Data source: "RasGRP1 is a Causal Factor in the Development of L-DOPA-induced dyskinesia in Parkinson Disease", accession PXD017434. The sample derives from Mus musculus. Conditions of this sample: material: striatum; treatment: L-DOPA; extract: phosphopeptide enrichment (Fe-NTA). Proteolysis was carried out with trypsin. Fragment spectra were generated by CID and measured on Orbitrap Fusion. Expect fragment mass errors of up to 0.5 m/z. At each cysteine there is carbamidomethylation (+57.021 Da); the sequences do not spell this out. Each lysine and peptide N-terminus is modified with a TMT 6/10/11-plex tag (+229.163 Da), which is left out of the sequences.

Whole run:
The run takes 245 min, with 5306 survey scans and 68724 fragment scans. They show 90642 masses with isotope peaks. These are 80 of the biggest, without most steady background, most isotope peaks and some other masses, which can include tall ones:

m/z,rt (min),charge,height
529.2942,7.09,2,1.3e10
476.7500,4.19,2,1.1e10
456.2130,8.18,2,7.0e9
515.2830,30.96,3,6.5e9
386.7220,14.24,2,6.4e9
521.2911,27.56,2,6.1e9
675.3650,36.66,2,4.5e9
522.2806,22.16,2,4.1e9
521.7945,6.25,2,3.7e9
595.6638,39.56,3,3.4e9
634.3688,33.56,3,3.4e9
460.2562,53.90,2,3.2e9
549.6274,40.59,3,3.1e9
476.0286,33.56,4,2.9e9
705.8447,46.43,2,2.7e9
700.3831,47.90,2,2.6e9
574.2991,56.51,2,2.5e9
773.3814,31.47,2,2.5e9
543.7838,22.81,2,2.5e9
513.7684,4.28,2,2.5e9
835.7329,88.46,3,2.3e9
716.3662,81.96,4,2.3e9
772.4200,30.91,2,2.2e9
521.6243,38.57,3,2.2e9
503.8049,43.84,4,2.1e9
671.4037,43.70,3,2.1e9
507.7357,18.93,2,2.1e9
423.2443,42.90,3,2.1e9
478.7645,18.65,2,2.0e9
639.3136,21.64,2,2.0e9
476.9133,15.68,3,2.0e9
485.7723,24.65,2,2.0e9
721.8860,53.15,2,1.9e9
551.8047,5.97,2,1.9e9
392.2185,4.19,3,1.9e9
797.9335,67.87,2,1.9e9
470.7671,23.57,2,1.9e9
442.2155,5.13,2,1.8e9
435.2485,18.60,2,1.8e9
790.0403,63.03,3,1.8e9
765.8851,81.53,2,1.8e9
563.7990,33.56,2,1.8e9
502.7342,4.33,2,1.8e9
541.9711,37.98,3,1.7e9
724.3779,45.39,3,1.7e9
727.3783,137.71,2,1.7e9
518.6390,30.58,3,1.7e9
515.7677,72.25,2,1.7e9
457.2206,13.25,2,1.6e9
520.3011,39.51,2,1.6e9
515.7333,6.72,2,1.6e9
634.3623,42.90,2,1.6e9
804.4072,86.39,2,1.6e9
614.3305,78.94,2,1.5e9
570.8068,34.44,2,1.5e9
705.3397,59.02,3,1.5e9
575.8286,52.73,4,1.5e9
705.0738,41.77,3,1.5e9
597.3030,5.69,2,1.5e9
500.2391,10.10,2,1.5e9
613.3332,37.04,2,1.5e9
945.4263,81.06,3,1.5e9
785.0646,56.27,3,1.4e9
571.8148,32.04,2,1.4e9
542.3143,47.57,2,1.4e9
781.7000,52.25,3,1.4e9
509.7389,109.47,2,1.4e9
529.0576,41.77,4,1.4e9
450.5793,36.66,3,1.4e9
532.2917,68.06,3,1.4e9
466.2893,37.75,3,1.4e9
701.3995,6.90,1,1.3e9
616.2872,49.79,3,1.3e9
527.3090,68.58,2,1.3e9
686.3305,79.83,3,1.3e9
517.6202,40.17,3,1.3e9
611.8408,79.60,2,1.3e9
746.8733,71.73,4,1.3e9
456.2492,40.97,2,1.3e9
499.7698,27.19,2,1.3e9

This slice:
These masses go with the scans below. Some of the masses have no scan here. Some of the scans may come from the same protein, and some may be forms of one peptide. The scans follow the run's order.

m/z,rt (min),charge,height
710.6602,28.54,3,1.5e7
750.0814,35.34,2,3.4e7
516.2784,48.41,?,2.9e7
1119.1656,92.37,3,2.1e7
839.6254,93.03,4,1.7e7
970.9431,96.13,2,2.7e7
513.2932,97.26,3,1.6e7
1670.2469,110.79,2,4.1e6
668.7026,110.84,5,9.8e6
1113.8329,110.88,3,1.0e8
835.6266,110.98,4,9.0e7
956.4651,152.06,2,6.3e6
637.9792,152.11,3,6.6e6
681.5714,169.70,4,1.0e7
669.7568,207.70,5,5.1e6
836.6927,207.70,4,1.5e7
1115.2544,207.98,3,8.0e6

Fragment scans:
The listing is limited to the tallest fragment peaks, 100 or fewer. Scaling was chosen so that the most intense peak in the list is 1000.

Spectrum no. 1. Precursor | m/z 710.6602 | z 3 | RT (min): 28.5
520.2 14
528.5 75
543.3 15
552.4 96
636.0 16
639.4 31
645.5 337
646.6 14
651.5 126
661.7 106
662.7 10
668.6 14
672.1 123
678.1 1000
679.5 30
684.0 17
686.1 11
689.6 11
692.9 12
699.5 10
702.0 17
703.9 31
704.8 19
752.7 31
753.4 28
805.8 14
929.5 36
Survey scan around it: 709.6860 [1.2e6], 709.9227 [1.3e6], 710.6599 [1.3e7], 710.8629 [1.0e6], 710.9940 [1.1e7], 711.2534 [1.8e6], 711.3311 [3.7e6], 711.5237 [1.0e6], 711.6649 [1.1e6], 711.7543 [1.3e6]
Fragment matches: y7^2 = 552.4, parent-H3PO4^3 = 678.1, y10-H3PO4^2 = 703.9, y10^2 = 752.7
Possible sequences:
1) TQS(+79.97)PHS(+79.97)PKEESER | 75%
2) T(+79.97)QSPHS(+79.97)PKEESER | 15%
From: Rho GTPase-activating protein 21 (Arhgap21, Q6DFV3)

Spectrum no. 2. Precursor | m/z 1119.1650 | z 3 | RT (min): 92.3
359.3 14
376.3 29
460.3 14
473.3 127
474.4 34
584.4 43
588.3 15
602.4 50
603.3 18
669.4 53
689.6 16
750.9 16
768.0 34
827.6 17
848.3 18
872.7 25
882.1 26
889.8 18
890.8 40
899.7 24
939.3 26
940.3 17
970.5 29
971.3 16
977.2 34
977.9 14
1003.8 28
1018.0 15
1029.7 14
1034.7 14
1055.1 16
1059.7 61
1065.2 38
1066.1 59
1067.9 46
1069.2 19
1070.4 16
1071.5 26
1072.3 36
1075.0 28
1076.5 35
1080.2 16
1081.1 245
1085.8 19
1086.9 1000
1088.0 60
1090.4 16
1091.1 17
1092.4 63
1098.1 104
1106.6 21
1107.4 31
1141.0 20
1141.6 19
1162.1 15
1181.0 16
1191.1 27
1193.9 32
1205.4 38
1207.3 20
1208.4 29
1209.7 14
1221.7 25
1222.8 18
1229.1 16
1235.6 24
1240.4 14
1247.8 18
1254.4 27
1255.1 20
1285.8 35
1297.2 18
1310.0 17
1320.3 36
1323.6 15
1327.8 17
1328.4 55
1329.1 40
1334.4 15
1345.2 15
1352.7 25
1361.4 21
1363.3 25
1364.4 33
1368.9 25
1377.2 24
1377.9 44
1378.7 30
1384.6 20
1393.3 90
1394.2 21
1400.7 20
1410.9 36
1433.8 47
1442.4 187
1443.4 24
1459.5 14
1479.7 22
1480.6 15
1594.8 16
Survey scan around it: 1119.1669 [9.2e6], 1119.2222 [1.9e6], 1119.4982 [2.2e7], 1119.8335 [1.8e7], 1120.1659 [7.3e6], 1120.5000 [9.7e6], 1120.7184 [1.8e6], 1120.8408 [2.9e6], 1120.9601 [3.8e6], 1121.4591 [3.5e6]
Fragment matches: y1 = 376.3, y2 = 473.3, y2 M+1 = 474.4, y3-H2O = 584.4, y3 = 602.4, y3 M+1 = 603.3, b12-H3PO4^2 = 768.0, b6 = 899.7, b7 = 970.5, b7 M+1 = 971.3, b16^2 = 1067.9, b8 = 1071.5, b17-H3PO4^2 = 1076.5, parent-H3PO4^3 = 1086.9, y7 = 1106.6, y8 = 1221.7, y8 M+1 = 1222.8, y21^2 = 1384.6, b22-H3PO4^2 = 1393.3, b22^2 = 1442.4, y10 = 1479.7, y10 M+1 = 1480.6
Possible sequences:
1) ETQTPLATHQS(+79.97)EEDEEDEEM(+15.99)VEPK | 90%
2) ETQTPLAT(+79.97)HQSEEDEEDEEM(+15.99)VEPK | 10%
From: Cytoplasmic dynein 1 intermediate chain 1 (Dync1i1, O88485)

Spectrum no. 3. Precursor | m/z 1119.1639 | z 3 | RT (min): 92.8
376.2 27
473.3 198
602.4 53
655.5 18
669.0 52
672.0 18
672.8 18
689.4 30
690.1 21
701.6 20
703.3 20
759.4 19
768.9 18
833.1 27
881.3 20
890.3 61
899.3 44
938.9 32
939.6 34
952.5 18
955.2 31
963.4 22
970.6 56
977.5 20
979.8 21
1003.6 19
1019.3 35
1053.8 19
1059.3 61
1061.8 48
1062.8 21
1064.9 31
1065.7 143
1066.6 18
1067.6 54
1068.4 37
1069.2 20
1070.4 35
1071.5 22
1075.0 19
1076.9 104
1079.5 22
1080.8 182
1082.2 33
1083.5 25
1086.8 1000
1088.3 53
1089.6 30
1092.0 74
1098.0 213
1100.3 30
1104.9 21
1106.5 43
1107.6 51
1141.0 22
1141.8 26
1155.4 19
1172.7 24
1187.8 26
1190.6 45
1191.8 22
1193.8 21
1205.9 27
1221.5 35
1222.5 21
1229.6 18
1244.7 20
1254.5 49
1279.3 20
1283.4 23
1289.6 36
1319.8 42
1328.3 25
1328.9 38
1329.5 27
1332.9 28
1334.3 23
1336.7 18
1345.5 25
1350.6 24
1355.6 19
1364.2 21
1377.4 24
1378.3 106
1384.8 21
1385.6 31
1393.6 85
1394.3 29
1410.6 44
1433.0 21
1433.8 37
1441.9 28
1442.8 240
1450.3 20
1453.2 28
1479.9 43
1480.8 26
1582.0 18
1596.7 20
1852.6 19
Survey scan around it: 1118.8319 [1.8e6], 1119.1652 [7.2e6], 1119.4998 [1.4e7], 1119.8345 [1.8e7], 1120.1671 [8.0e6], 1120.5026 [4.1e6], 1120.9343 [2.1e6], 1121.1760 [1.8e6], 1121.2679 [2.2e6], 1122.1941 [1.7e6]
Same precursor as scan 2 and at about the same time. The peaks in common include scan 2's b7, y1, y2, y3, y7, y8 and y21^2.
Fragment matches: y1 = 376.2, y2 = 473.3, y3 = 602.4, b10^2 = 669.0, b4 = 689.4, b11-H3PO4^2 = 703.3, b14^2 = 938.9, b7 = 970.6, y6 = 977.5, y15-H2O^2 = 1065.7, b17-H3PO4^2 = 1076.9, parent-H3PO4^3 = 1086.8, y7 = 1106.5, b18-H3PO4^2 = 1141.0, b9-H2O = 1190.6, b9-H2O M+1 = 1191.8, y8 = 1221.5, y8 M+1 = 1222.5, b19^2 = 1254.5, y20^2 = 1334.3, b10 = 1336.7, y9 = 1350.6, y21^2 = 1384.8, b22-H3PO4^2 = 1393.6
Possible sequences:
1) ETQTPLATHQS(+79.97)EEDEEDEEM(+15.99)VEPK | 98%
From: Cytoplasmic dynein 1 intermediate chain 1 (Dync1i1, O88485)

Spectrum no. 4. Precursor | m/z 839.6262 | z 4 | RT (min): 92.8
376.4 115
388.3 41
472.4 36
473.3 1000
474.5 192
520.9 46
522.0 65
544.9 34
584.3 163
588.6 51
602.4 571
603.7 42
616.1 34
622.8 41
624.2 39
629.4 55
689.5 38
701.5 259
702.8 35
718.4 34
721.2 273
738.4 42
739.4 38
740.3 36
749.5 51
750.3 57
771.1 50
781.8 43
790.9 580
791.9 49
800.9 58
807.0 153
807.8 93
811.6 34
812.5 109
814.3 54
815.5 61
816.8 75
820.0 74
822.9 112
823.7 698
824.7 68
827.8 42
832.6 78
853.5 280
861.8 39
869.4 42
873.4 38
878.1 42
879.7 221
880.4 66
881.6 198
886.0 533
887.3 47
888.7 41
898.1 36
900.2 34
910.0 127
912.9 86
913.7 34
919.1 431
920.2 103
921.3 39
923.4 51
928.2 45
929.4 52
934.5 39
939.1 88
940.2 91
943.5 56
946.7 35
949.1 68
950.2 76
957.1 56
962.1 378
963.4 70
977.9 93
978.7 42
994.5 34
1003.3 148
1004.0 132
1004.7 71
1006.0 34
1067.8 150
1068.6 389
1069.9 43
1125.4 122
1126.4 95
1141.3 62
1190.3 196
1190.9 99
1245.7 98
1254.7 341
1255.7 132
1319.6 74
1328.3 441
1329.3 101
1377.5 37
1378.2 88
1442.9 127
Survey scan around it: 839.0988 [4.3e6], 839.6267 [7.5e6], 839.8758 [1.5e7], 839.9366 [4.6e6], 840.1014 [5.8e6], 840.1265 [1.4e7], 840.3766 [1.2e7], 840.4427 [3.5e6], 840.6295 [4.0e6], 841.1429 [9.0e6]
Fragment matches: y1 = 376.4, y2 = 473.3, y3-H2O = 584.3, y3 = 602.4, y4 = 701.5, b13-H3PO4^2 = 832.6, y12-H2O^2 = 853.5, b13^2 or b6-H3PO4 = 881.6, b14^2 = 939.1, b15^2 = 1003.3, b16^2 = 1067.8, b17^2 = 1125.4, b18-H3PO4^2 = 1141.3, b18^2 = 1190.3, y19^2 or b19-H2O^2 = 1245.7, b19^2 = 1254.7, b20^2 = 1328.3
Possible sequences:
1) ETQT(+79.97)PLATHQSEEDEEDEEM(+15.99)VEPK | 40%
2) ETQTPLATHQS(+79.97)EEDEEDEEM(+15.99)VEPK | 35%
3) ETQTPLAT(+79.97)HQSEEDEEDEEM(+15.99)VEPK | 20%
From: Cytoplasmic dynein 1 intermediate chain 1 (Dync1i1, O88485)

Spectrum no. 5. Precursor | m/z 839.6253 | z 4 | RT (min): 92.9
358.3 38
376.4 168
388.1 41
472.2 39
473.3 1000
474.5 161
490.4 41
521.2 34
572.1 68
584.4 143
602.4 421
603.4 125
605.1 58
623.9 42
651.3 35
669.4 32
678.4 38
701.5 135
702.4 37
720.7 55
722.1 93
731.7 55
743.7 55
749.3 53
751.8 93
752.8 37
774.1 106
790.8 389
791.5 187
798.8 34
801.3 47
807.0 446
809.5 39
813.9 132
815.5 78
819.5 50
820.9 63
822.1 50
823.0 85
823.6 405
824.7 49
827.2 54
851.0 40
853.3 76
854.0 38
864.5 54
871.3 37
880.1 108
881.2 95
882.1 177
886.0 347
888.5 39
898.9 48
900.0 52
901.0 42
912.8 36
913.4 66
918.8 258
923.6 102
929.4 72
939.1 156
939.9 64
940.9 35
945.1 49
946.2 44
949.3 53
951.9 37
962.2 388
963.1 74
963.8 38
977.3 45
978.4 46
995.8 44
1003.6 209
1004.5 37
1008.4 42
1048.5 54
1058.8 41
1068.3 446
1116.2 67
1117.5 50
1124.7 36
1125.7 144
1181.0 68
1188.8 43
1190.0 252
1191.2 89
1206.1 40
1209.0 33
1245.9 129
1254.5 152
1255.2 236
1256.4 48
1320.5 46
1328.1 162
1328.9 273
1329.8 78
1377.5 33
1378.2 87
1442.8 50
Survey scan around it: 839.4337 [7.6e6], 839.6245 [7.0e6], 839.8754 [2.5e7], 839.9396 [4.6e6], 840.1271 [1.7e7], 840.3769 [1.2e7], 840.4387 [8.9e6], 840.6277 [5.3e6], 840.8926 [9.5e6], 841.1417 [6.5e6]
Fragment matches: y1 = 376.4, y2 = 473.3, y2 M+1 = 474.5, y3-H2O = 584.4, y3 = 602.4, y3 M+1 = 603.4, y4 = 701.5, y4 M+1 = 702.4, y21^3 = 923.6, b14^2 = 939.1, b15^2 = 1003.6, b16^2 = 1068.3, b17^2 = 1125.7, b18^2 = 1190.0, y19^2 or b19-H2O^2 = 1245.9, b19^2 = 1254.5, b20^2 = 1328.1, b21-H3PO4^2 = 1328.9
Possible sequences:
1) ETQT(+79.97)PLATHQSEEDEEDEEM(+15.99)VEPK | 45%
2) ETQTPLATHQS(+79.97)EEDEEDEEM(+15.99)VEPK | 25%
3) ET(+79.97)QTPLATHQSEEDEEDEEM(+15.99)VEPK | 20%
4) ETQTPLAT(+79.97)HQSEEDEEDEEM(+15.99)VEPK | 5%
From: Cytoplasmic dynein 1 intermediate chain 1 (Dync1i1, O88485)

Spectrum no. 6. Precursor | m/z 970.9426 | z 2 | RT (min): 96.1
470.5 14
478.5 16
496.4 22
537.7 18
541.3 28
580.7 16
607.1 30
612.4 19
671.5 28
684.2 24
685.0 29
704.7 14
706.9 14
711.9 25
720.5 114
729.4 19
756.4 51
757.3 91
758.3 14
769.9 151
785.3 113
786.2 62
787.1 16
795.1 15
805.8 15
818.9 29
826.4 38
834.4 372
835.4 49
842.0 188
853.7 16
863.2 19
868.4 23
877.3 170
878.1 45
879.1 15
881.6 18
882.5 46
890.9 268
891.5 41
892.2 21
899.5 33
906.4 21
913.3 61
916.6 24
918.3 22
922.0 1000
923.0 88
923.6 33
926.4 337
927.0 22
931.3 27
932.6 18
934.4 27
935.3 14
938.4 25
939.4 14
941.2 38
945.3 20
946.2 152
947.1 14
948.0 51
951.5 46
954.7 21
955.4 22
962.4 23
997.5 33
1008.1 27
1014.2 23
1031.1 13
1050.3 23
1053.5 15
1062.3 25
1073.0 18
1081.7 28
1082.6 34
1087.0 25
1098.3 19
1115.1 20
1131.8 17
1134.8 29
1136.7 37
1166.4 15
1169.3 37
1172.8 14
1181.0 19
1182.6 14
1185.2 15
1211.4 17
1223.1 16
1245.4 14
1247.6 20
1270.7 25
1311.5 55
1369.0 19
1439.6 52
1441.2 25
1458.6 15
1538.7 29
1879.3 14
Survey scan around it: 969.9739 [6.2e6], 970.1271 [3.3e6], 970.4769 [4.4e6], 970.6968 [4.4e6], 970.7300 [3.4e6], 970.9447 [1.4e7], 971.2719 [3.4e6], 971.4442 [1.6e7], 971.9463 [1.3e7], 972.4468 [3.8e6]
Fragment matches: b11-H3PO4^2 = 671.5, b11^2 = 720.5, b5 = 757.3, b5 M+1 = 758.3, b12^2 = 769.9, b13-H3PO4^2 = 785.3, b6-H3PO4 = 826.4, b13^2 = 834.4, b14-H3PO4^2 = 842.0, b15-H3PO4^2 = 877.3, b14^2 = 890.9, b6-H2O = 906.4, parent-H3PO4^2 = 922.0, b15^2 = 926.4, b7-H3PO4 = 955.4, b10-H3PO4 = 1270.7, b9 = 1311.5, b11 = 1439.6, b12 = 1538.7
Possible sequences:
1) ANRADS(+79.97)EEEGAVELAA | 99%
From: Cytoplasmic dynein 1 intermediate chain 1 (Dync1i1, O88485)

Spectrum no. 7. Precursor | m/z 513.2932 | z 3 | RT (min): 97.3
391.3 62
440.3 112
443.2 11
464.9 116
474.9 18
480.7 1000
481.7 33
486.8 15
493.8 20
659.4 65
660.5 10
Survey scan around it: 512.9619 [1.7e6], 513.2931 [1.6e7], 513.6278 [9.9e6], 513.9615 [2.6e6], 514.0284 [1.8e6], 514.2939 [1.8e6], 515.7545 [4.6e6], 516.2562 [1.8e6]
Fragment matches: b6-H3PO4^2 = 391.3, b6^2 = 440.3, y5^2 = 464.9, parent-H3PO4^3 = 480.7, y3 = 659.4, y3 M+1 = 660.5
Possible sequences:
1) VGGS(+79.97)IRPWK | 90%
From: Rho GTPase-activating protein 21 (Arhgap21, Q6DFV3)

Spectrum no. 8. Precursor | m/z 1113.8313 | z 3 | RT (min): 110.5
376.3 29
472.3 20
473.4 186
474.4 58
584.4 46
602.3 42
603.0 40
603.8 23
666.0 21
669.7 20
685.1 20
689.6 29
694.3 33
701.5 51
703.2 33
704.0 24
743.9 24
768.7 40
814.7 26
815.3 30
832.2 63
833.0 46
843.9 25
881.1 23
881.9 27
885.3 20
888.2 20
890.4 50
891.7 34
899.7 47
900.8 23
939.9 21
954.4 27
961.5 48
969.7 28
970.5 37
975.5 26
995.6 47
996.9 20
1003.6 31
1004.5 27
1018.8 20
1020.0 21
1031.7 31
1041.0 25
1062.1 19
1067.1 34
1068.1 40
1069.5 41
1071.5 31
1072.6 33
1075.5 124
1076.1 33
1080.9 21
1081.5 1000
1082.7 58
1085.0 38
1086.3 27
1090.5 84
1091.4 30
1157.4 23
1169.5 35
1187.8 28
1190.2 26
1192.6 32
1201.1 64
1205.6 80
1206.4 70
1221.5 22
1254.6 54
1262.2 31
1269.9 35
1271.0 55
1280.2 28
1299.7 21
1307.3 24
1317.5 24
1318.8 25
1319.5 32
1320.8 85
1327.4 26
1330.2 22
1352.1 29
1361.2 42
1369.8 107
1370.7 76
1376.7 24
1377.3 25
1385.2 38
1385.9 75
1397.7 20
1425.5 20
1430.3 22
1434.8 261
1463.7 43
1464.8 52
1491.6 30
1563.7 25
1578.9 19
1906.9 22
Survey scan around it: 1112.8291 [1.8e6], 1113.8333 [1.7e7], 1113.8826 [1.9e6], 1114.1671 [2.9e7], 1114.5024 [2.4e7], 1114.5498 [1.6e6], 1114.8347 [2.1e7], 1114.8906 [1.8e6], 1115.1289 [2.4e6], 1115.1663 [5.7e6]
Compared with scan 3, the neutral mass is about 16.00 Da lighter. Recurring here: that scan's b7, b19^2, y1, y2 and y3. Shifted by that mass, divided by the ion's charge: scan 3's y6 to 961.5, y7 to 1090.5, y21^2 to 1376.7.
Fragment matches: y1 = 376.3, y2 = 473.4, y2 M+1 = 474.4, y3-H2O = 584.4, y3 = 602.3, y4 = 701.5, b6 = 899.7, b6 M+1 = 900.8, b15-H3PO4^2 = 954.4, y6 = 961.5, b7 = 970.5, b15^2 = 1003.6, b16^2 = 1068.1, b8 = 1071.5, y7-H2O = 1072.6, parent-H3PO4^3 = 1081.5, y7 = 1090.5, y7 M+1 = 1091.4, b18^2 = 1190.2, b19^2 = 1254.6, b20-H3PO4^2 = 1271.0, b10-H2O = 1318.8, b21-H3PO4^2 = 1320.8, b21^2 = 1369.8, y21^2 = 1376.7, b22-H3PO4^2 = 1385.2, y10 = 1463.7
Possible sequences:
1) ETQTPLATHQS(+79.97)EEDEEDEEMVEPK | 85%
2) ETQTPLAT(+79.97)HQSEEDEEDEEMVEPK | 10%
From: Cytoplasmic dynein 1 intermediate chain 1 (Dync1i1, O88485)

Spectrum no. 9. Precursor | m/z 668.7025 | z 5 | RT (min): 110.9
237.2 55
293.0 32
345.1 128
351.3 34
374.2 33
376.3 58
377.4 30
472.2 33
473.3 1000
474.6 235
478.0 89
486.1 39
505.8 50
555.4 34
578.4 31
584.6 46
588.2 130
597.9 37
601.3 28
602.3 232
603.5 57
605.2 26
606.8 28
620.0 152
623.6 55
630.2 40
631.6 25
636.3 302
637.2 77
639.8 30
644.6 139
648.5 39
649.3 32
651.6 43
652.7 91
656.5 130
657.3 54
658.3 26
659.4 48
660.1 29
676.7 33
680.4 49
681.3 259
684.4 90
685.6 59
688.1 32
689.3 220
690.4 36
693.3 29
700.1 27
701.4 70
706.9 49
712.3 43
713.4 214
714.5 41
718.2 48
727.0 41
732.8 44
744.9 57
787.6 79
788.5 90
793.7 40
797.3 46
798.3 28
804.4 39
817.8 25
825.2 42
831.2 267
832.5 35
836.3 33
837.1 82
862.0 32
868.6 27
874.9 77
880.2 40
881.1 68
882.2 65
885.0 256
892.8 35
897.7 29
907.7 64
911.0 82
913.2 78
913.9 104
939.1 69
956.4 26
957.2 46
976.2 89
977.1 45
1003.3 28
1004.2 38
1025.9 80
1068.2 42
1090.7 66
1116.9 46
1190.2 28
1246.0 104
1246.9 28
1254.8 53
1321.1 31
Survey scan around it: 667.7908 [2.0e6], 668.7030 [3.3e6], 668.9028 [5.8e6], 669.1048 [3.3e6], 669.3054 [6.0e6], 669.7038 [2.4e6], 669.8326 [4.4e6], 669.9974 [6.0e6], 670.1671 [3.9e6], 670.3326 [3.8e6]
Fragment matches: b4^2 = 345.1, y1 = 376.3, y2 = 473.3, b3 = 588.2, y3 = 602.3, y3 M+1 = 603.5, b9^2 = 644.6, y4-NH3 = 684.4, b4 = 689.3, b4 M+1 = 690.4, y4 = 701.4, y7 = 1090.7
Possible sequences:
1) ETQTPLAT(+79.97)HQSEEDEEDEEMVEPK | 50%
2) ETQTPLATHQS(+79.97)EEDEEDEEMVEPK | 45%
3) ETQT(+79.97)PLATHQSEEDEEDEEMVEPK | 5%
From: Cytoplasmic dynein 1 intermediate chain 1 (Dync1i1, O88485)

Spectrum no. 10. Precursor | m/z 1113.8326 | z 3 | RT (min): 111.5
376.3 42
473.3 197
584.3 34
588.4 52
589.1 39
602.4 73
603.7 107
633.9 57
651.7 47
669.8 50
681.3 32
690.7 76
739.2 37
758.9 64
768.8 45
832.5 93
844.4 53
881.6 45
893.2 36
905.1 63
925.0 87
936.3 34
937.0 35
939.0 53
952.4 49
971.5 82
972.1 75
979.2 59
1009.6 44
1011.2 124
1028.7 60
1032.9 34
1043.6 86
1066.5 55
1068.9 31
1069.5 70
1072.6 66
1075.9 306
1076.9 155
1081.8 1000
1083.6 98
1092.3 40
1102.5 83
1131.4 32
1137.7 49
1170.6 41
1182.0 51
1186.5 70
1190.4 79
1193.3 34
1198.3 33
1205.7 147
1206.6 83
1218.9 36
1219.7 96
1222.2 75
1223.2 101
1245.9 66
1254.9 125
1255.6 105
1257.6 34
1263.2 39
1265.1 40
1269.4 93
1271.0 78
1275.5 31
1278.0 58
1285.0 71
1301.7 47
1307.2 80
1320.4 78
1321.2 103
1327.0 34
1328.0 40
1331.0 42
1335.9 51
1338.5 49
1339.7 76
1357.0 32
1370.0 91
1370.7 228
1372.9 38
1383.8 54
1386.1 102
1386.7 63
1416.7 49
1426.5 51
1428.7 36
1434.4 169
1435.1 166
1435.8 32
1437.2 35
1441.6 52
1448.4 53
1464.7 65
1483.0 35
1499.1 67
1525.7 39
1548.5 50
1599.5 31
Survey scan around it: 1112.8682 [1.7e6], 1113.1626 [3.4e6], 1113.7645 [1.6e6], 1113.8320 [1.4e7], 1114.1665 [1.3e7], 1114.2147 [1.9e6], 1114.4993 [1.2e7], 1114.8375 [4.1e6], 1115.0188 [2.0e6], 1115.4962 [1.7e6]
The same precursor as scan 8. A modification may sit on another residue here, which would move the fragments between the two sites. The peaks in common include scan 8's b19^2, b21^2, y1, y2 and y3.
Fragment matches: y1 = 376.3, y2 = 473.3, b3 = 588.4, y3 = 602.4, y8^2 = 603.7, y5 = 832.5, b14^2 = 939.0, y8 or b19-H3PO4^2 = 1205.7, b19^2 = 1254.9, b20-H3PO4^2 = 1271.0, b21^2 = 1370.0, b10 = 1416.7, b22^2 = 1434.4
Possible sequences:
1) ETQT(+79.97)PLATHQSEEDEEDEEMVEPK | 80%
2) ETQTPLAT(+79.97)HQSEEDEEDEEMVEPK | 5%
3) ETQTPLATHQS(+79.97)EEDEEDEEMVEPK | 5%
From: Cytoplasmic dynein 1 intermediate chain 1 (Dync1i1, O88485)

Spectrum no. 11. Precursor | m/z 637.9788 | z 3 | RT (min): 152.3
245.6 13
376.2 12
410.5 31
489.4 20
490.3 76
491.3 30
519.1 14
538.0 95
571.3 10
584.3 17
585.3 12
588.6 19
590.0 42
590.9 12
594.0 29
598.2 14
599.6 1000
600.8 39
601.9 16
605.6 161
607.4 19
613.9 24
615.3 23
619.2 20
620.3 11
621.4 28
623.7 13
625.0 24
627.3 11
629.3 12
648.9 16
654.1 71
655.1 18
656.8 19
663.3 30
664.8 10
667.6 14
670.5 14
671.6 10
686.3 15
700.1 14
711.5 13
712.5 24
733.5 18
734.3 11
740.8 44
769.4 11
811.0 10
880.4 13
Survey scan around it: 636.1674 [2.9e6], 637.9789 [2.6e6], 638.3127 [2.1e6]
Fragment matches: y8^2 = 489.4, y4 = 490.3, y4 M+1 = 491.3, y9^2 = 538.0, parent-H3PO4^3 = 605.6, y10^2 = 621.4
Possible sequences:
1) LQISS(+79.97)PPFDQPMSR | 95%
From: Cyclin-dependent kinase 17 (Cdk17, Q8K0D0)

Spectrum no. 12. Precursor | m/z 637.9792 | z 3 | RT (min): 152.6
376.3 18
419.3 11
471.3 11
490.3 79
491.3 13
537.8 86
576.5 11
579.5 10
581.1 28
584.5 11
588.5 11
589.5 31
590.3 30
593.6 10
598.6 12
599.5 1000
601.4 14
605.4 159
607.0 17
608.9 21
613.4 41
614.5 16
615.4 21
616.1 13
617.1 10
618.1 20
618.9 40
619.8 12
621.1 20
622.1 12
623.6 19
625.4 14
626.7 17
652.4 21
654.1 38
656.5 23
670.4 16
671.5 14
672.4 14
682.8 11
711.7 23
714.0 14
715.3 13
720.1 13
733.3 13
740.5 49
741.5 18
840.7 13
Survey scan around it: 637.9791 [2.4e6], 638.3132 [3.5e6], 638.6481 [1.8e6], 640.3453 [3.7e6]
Fragment matches: y4 = 490.3, y4 M+1 = 491.3, y9^2 = 537.8, parent-H3PO4^3 = 605.4, b5-H3PO4 = 740.5, b5-H3PO4 M+1 = 741.5
Possible sequences:
1) LQISS(+79.97)PPFDQPMSR | 95%
2) LQIS(+79.97)SPPFDQPMSR | 5%
From: Cyclin-dependent kinase 17 (Cdk17, Q8K0D0)

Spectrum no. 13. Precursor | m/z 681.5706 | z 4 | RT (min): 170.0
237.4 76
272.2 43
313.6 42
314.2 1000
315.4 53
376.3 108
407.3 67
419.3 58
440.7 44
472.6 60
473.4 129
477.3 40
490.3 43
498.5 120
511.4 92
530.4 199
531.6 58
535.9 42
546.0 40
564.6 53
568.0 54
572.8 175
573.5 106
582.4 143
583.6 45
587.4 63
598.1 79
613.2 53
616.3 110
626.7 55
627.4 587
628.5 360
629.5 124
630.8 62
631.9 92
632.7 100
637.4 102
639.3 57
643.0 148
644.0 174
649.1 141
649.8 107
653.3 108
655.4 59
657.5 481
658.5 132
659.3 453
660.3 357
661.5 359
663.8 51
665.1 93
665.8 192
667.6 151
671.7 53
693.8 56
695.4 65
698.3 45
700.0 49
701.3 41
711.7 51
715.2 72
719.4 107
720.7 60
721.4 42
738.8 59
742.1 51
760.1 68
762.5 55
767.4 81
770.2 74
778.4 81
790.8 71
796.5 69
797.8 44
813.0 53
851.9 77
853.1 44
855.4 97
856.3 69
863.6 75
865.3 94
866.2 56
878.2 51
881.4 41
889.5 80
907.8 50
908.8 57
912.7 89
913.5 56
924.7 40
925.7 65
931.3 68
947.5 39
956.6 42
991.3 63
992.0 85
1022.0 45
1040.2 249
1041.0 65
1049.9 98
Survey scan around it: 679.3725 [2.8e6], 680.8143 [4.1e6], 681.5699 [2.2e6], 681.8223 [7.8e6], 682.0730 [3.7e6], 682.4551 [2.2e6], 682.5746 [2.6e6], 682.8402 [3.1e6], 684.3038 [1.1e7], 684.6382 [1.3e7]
Fragment matches: y4^2 = 314.2, y1 = 376.3, y2 or b2 = 473.4, y3 or b3 = 530.4, y4 = 627.4, y9^2 = 637.4, parent-H3PO4^4 = 657.5, b4 = 659.3, b6 = 855.4, b6 M+1 = 856.3, b14^2 = 912.7, b16-H2O^2 = 1040.2
Possible sequences:
1) DQGEPVS(+79.97)PSEDEPFSWPGPK | 80%
2) DQGEPVSPS(+79.97)EDEPFSWPGPK | 15%
From: Rho GTPase-activating protein 21 (Arhgap21, Q6DFV3)

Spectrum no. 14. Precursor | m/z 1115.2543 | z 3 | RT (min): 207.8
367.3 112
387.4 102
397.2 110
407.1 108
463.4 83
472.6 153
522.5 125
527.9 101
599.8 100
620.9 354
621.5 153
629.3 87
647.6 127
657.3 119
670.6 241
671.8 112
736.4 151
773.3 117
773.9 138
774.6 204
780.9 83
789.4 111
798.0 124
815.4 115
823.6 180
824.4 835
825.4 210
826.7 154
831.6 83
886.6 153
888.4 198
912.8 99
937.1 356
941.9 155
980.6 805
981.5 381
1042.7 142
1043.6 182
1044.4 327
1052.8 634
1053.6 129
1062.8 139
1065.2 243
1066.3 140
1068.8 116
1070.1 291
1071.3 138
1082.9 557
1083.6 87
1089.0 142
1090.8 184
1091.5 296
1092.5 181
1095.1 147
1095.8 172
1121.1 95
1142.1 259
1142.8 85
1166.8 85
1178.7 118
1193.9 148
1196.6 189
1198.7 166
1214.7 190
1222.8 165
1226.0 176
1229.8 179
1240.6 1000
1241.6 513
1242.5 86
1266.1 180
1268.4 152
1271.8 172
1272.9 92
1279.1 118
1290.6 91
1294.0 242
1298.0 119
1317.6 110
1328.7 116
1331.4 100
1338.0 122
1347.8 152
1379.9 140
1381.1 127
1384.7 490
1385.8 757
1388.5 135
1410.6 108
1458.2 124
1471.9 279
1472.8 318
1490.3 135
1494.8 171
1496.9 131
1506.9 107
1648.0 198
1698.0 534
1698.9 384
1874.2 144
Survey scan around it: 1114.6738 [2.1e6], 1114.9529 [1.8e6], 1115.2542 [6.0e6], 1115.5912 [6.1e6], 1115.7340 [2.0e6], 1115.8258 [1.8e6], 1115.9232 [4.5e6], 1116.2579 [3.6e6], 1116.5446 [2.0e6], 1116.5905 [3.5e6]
Fragment matches: y2 = 463.4, y9^2 = 620.9, y4 = 647.6, b5 = 773.3, y13^2 = 824.4, b6 = 886.6, y14^2 or y15-H3PO4^2 = 888.4, y15^2 = 937.1, y16^2 = 980.6, y7 = 1042.7, b18^2 = 1052.8, parent-H3PO4^3 = 1082.9, b8-H2O = 1083.6, b9-H2O = 1196.6, b9 = 1214.7, y21^2 = 1229.8, y9 = 1240.6, y9 M+1 = 1241.6, b22^2 = 1266.1, b10 = 1271.8, b10 M+1 = 1272.9, y23-H3PO4^2 = 1294.0, b11 = 1384.7, b12 = 1471.9, b12 M+1 = 1472.8, b14 = 1698.0, b14 M+1 = 1698.9
Possible sequences:
1) ETEALLQSIGISPEPPLVPTPMS(+79.97)PSSK | 95%
From: Cytoplasmic dynein 1 intermediate chain 1 (Dync1i1, O88485)

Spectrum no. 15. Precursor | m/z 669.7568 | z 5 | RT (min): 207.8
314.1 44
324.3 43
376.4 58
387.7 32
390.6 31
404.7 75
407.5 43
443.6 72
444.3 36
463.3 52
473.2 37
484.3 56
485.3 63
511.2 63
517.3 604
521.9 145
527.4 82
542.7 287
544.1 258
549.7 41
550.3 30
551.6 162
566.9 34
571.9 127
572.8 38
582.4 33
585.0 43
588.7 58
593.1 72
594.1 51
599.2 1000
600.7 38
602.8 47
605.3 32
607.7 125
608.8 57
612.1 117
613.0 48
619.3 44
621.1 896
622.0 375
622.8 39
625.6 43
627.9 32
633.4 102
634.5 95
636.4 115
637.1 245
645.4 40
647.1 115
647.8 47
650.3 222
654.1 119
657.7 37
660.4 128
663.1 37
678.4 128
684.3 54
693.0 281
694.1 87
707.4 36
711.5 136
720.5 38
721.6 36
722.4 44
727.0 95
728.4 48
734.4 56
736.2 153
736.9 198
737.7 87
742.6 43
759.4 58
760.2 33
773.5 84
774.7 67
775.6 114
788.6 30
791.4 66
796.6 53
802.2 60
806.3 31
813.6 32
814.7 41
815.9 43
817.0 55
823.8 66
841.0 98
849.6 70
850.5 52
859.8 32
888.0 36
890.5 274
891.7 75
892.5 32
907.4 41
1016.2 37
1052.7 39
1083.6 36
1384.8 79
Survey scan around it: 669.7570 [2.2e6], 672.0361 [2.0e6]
Fragment matches: y1 = 376.4, y2 = 463.3, y7^2 = 521.9, y3 = 550.3, b8^2 = 551.6, y9-H3PO4^2 = 571.9, y9^2 = 621.1, b10^2 = 636.4, parent-H3PO4^5 = 650.3, b4 = 660.4, b11^2 = 693.0, b5 = 773.5, b8-H2O = 1083.6, b11 = 1384.8
Possible sequences:
1) ETEALLQSIGISPEPPLVPTPMS(+79.97)PSSK at M+1 | 90%
2) ETEALLQSIGISPEPPLVPT(+79.97)PMSPSSK at M+1 | 5%
From: Cytoplasmic dynein 1 intermediate chain 1 (Dync1i1, O88485)

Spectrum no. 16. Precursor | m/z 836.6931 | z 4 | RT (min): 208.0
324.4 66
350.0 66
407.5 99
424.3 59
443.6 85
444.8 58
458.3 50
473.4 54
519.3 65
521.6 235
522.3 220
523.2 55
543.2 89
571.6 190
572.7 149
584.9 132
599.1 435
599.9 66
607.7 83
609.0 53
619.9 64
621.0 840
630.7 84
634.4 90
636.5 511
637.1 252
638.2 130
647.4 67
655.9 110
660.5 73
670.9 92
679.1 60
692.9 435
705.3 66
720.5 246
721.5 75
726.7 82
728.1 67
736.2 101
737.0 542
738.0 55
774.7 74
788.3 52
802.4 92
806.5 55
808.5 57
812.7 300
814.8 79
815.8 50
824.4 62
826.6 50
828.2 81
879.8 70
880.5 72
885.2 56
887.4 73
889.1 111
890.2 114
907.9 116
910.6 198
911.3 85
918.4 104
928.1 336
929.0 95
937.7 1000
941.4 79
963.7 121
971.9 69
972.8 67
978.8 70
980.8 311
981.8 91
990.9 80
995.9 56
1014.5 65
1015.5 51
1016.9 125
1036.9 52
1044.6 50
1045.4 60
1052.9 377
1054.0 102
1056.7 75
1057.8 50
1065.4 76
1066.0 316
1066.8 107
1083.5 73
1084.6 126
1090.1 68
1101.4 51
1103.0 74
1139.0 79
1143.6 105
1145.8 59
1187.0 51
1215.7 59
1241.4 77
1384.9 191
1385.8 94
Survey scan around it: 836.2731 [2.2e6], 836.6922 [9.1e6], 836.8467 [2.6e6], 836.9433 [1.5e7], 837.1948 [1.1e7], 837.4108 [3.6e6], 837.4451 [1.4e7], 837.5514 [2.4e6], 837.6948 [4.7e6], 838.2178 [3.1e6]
The same neutral mass as scan 14, in a different charge state and at about the same time. The peaks in common include that scan's b11, b18^2, y4, y9^2 and y16^2.
Fragment matches: y6-H3PO4^2 = 424.3, y9^2 = 621.0, b10^2 = 636.5, y4 = 647.4, b4 = 660.5, b11^2 = 692.9, y12-H3PO4^2 or y11^2 = 726.7, y15-H2O^2 = 928.1, y16^2 = 980.8, b7 = 1014.5, b7 M+1 = 1015.5, b18^2 = 1052.9, y18^2 = 1066.0, b8-H2O = 1083.5, b8-NH3 = 1084.6, y8 = 1143.6, b11 = 1384.9, b11 M+1 = 1385.8
Possible sequences:
1) ETEALLQSIGISPEPPLVPTPMS(+79.97)PSSK | 90%
2) ETEALLQSIGISPEPPLVPTPMSPSS(+79.97)K | 5%
From: Cytoplasmic dynein 1 intermediate chain 1 (Dync1i1, O88485)

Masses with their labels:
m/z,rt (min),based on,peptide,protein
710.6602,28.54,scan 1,TQS(+79.97)PHS(+79.97)PKEESER (site uncertain),Arhgap21
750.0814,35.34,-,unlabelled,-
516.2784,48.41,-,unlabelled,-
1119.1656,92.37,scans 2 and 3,ETQTPLATHQS(+79.97)EEDEEDEEM(+15.99)VEPK,Dync1i1
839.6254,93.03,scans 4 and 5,ETQT(+79.97)PLATHQSEEDEEDEEM(+15.99)VEPK (site uncertain),Dync1i1
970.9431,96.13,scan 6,ANRADS(+79.97)EEEGAVELAA,Dync1i1
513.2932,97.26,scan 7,VGGS(+79.97)IRPWK,Arhgap21
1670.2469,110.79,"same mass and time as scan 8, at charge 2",ETQTPLATHQS(+79.97)EEDEEDEEMVEPK (site uncertain),Dync1i1
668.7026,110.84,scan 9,ETQTPLAT(+79.97)HQSEEDEEDEEMVEPK (site uncertain),Dync1i1
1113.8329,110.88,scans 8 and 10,ETQTPLATHQS(+79.97)EEDEEDEEMVEPK (site uncertain),Dync1i1
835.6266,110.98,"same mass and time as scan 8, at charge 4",ETQTPLATHQS(+79.97)EEDEEDEEMVEPK (site uncertain),Dync1i1
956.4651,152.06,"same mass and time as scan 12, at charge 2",LQISS(+79.97)PPFDQPMSR (site uncertain),Cdk17
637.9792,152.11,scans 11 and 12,LQISS(+79.97)PPFDQPMSR,Cdk17
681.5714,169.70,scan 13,DQGEPVS(+79.97)PSEDEPFSWPGPK (site uncertain),Arhgap21
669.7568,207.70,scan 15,ETEALLQSIGISPEPPLVPTPMS(+79.97)PSSK at M+1 (site uncertain),Dync1i1
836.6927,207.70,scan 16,ETEALLQSIGISPEPPLVPTPMS(+79.97)PSSK (site uncertain),Dync1i1
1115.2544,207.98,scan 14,ETEALLQSIGISPEPPLVPTPMS(+79.97)PSSK,Dync1i1

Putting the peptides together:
- Scans 1, 7 and 13: 3 peptides of Rho GTPase-activating protein 21 (Arhgap21, Q6DFV3). These scans cover residues 36-55, 945-953 and 1088-1100 of its 1945 residues.
- Scans 2, 3, 4, 5, 6, 8, 9, 10, 14, 15 and 16: 3 peptides of Cytoplasmic dynein 1 intermediate chain 1 (Dync1i1, O88485). These scans cover residues 58-84, 152-175 and 613-628 of its 628 residues.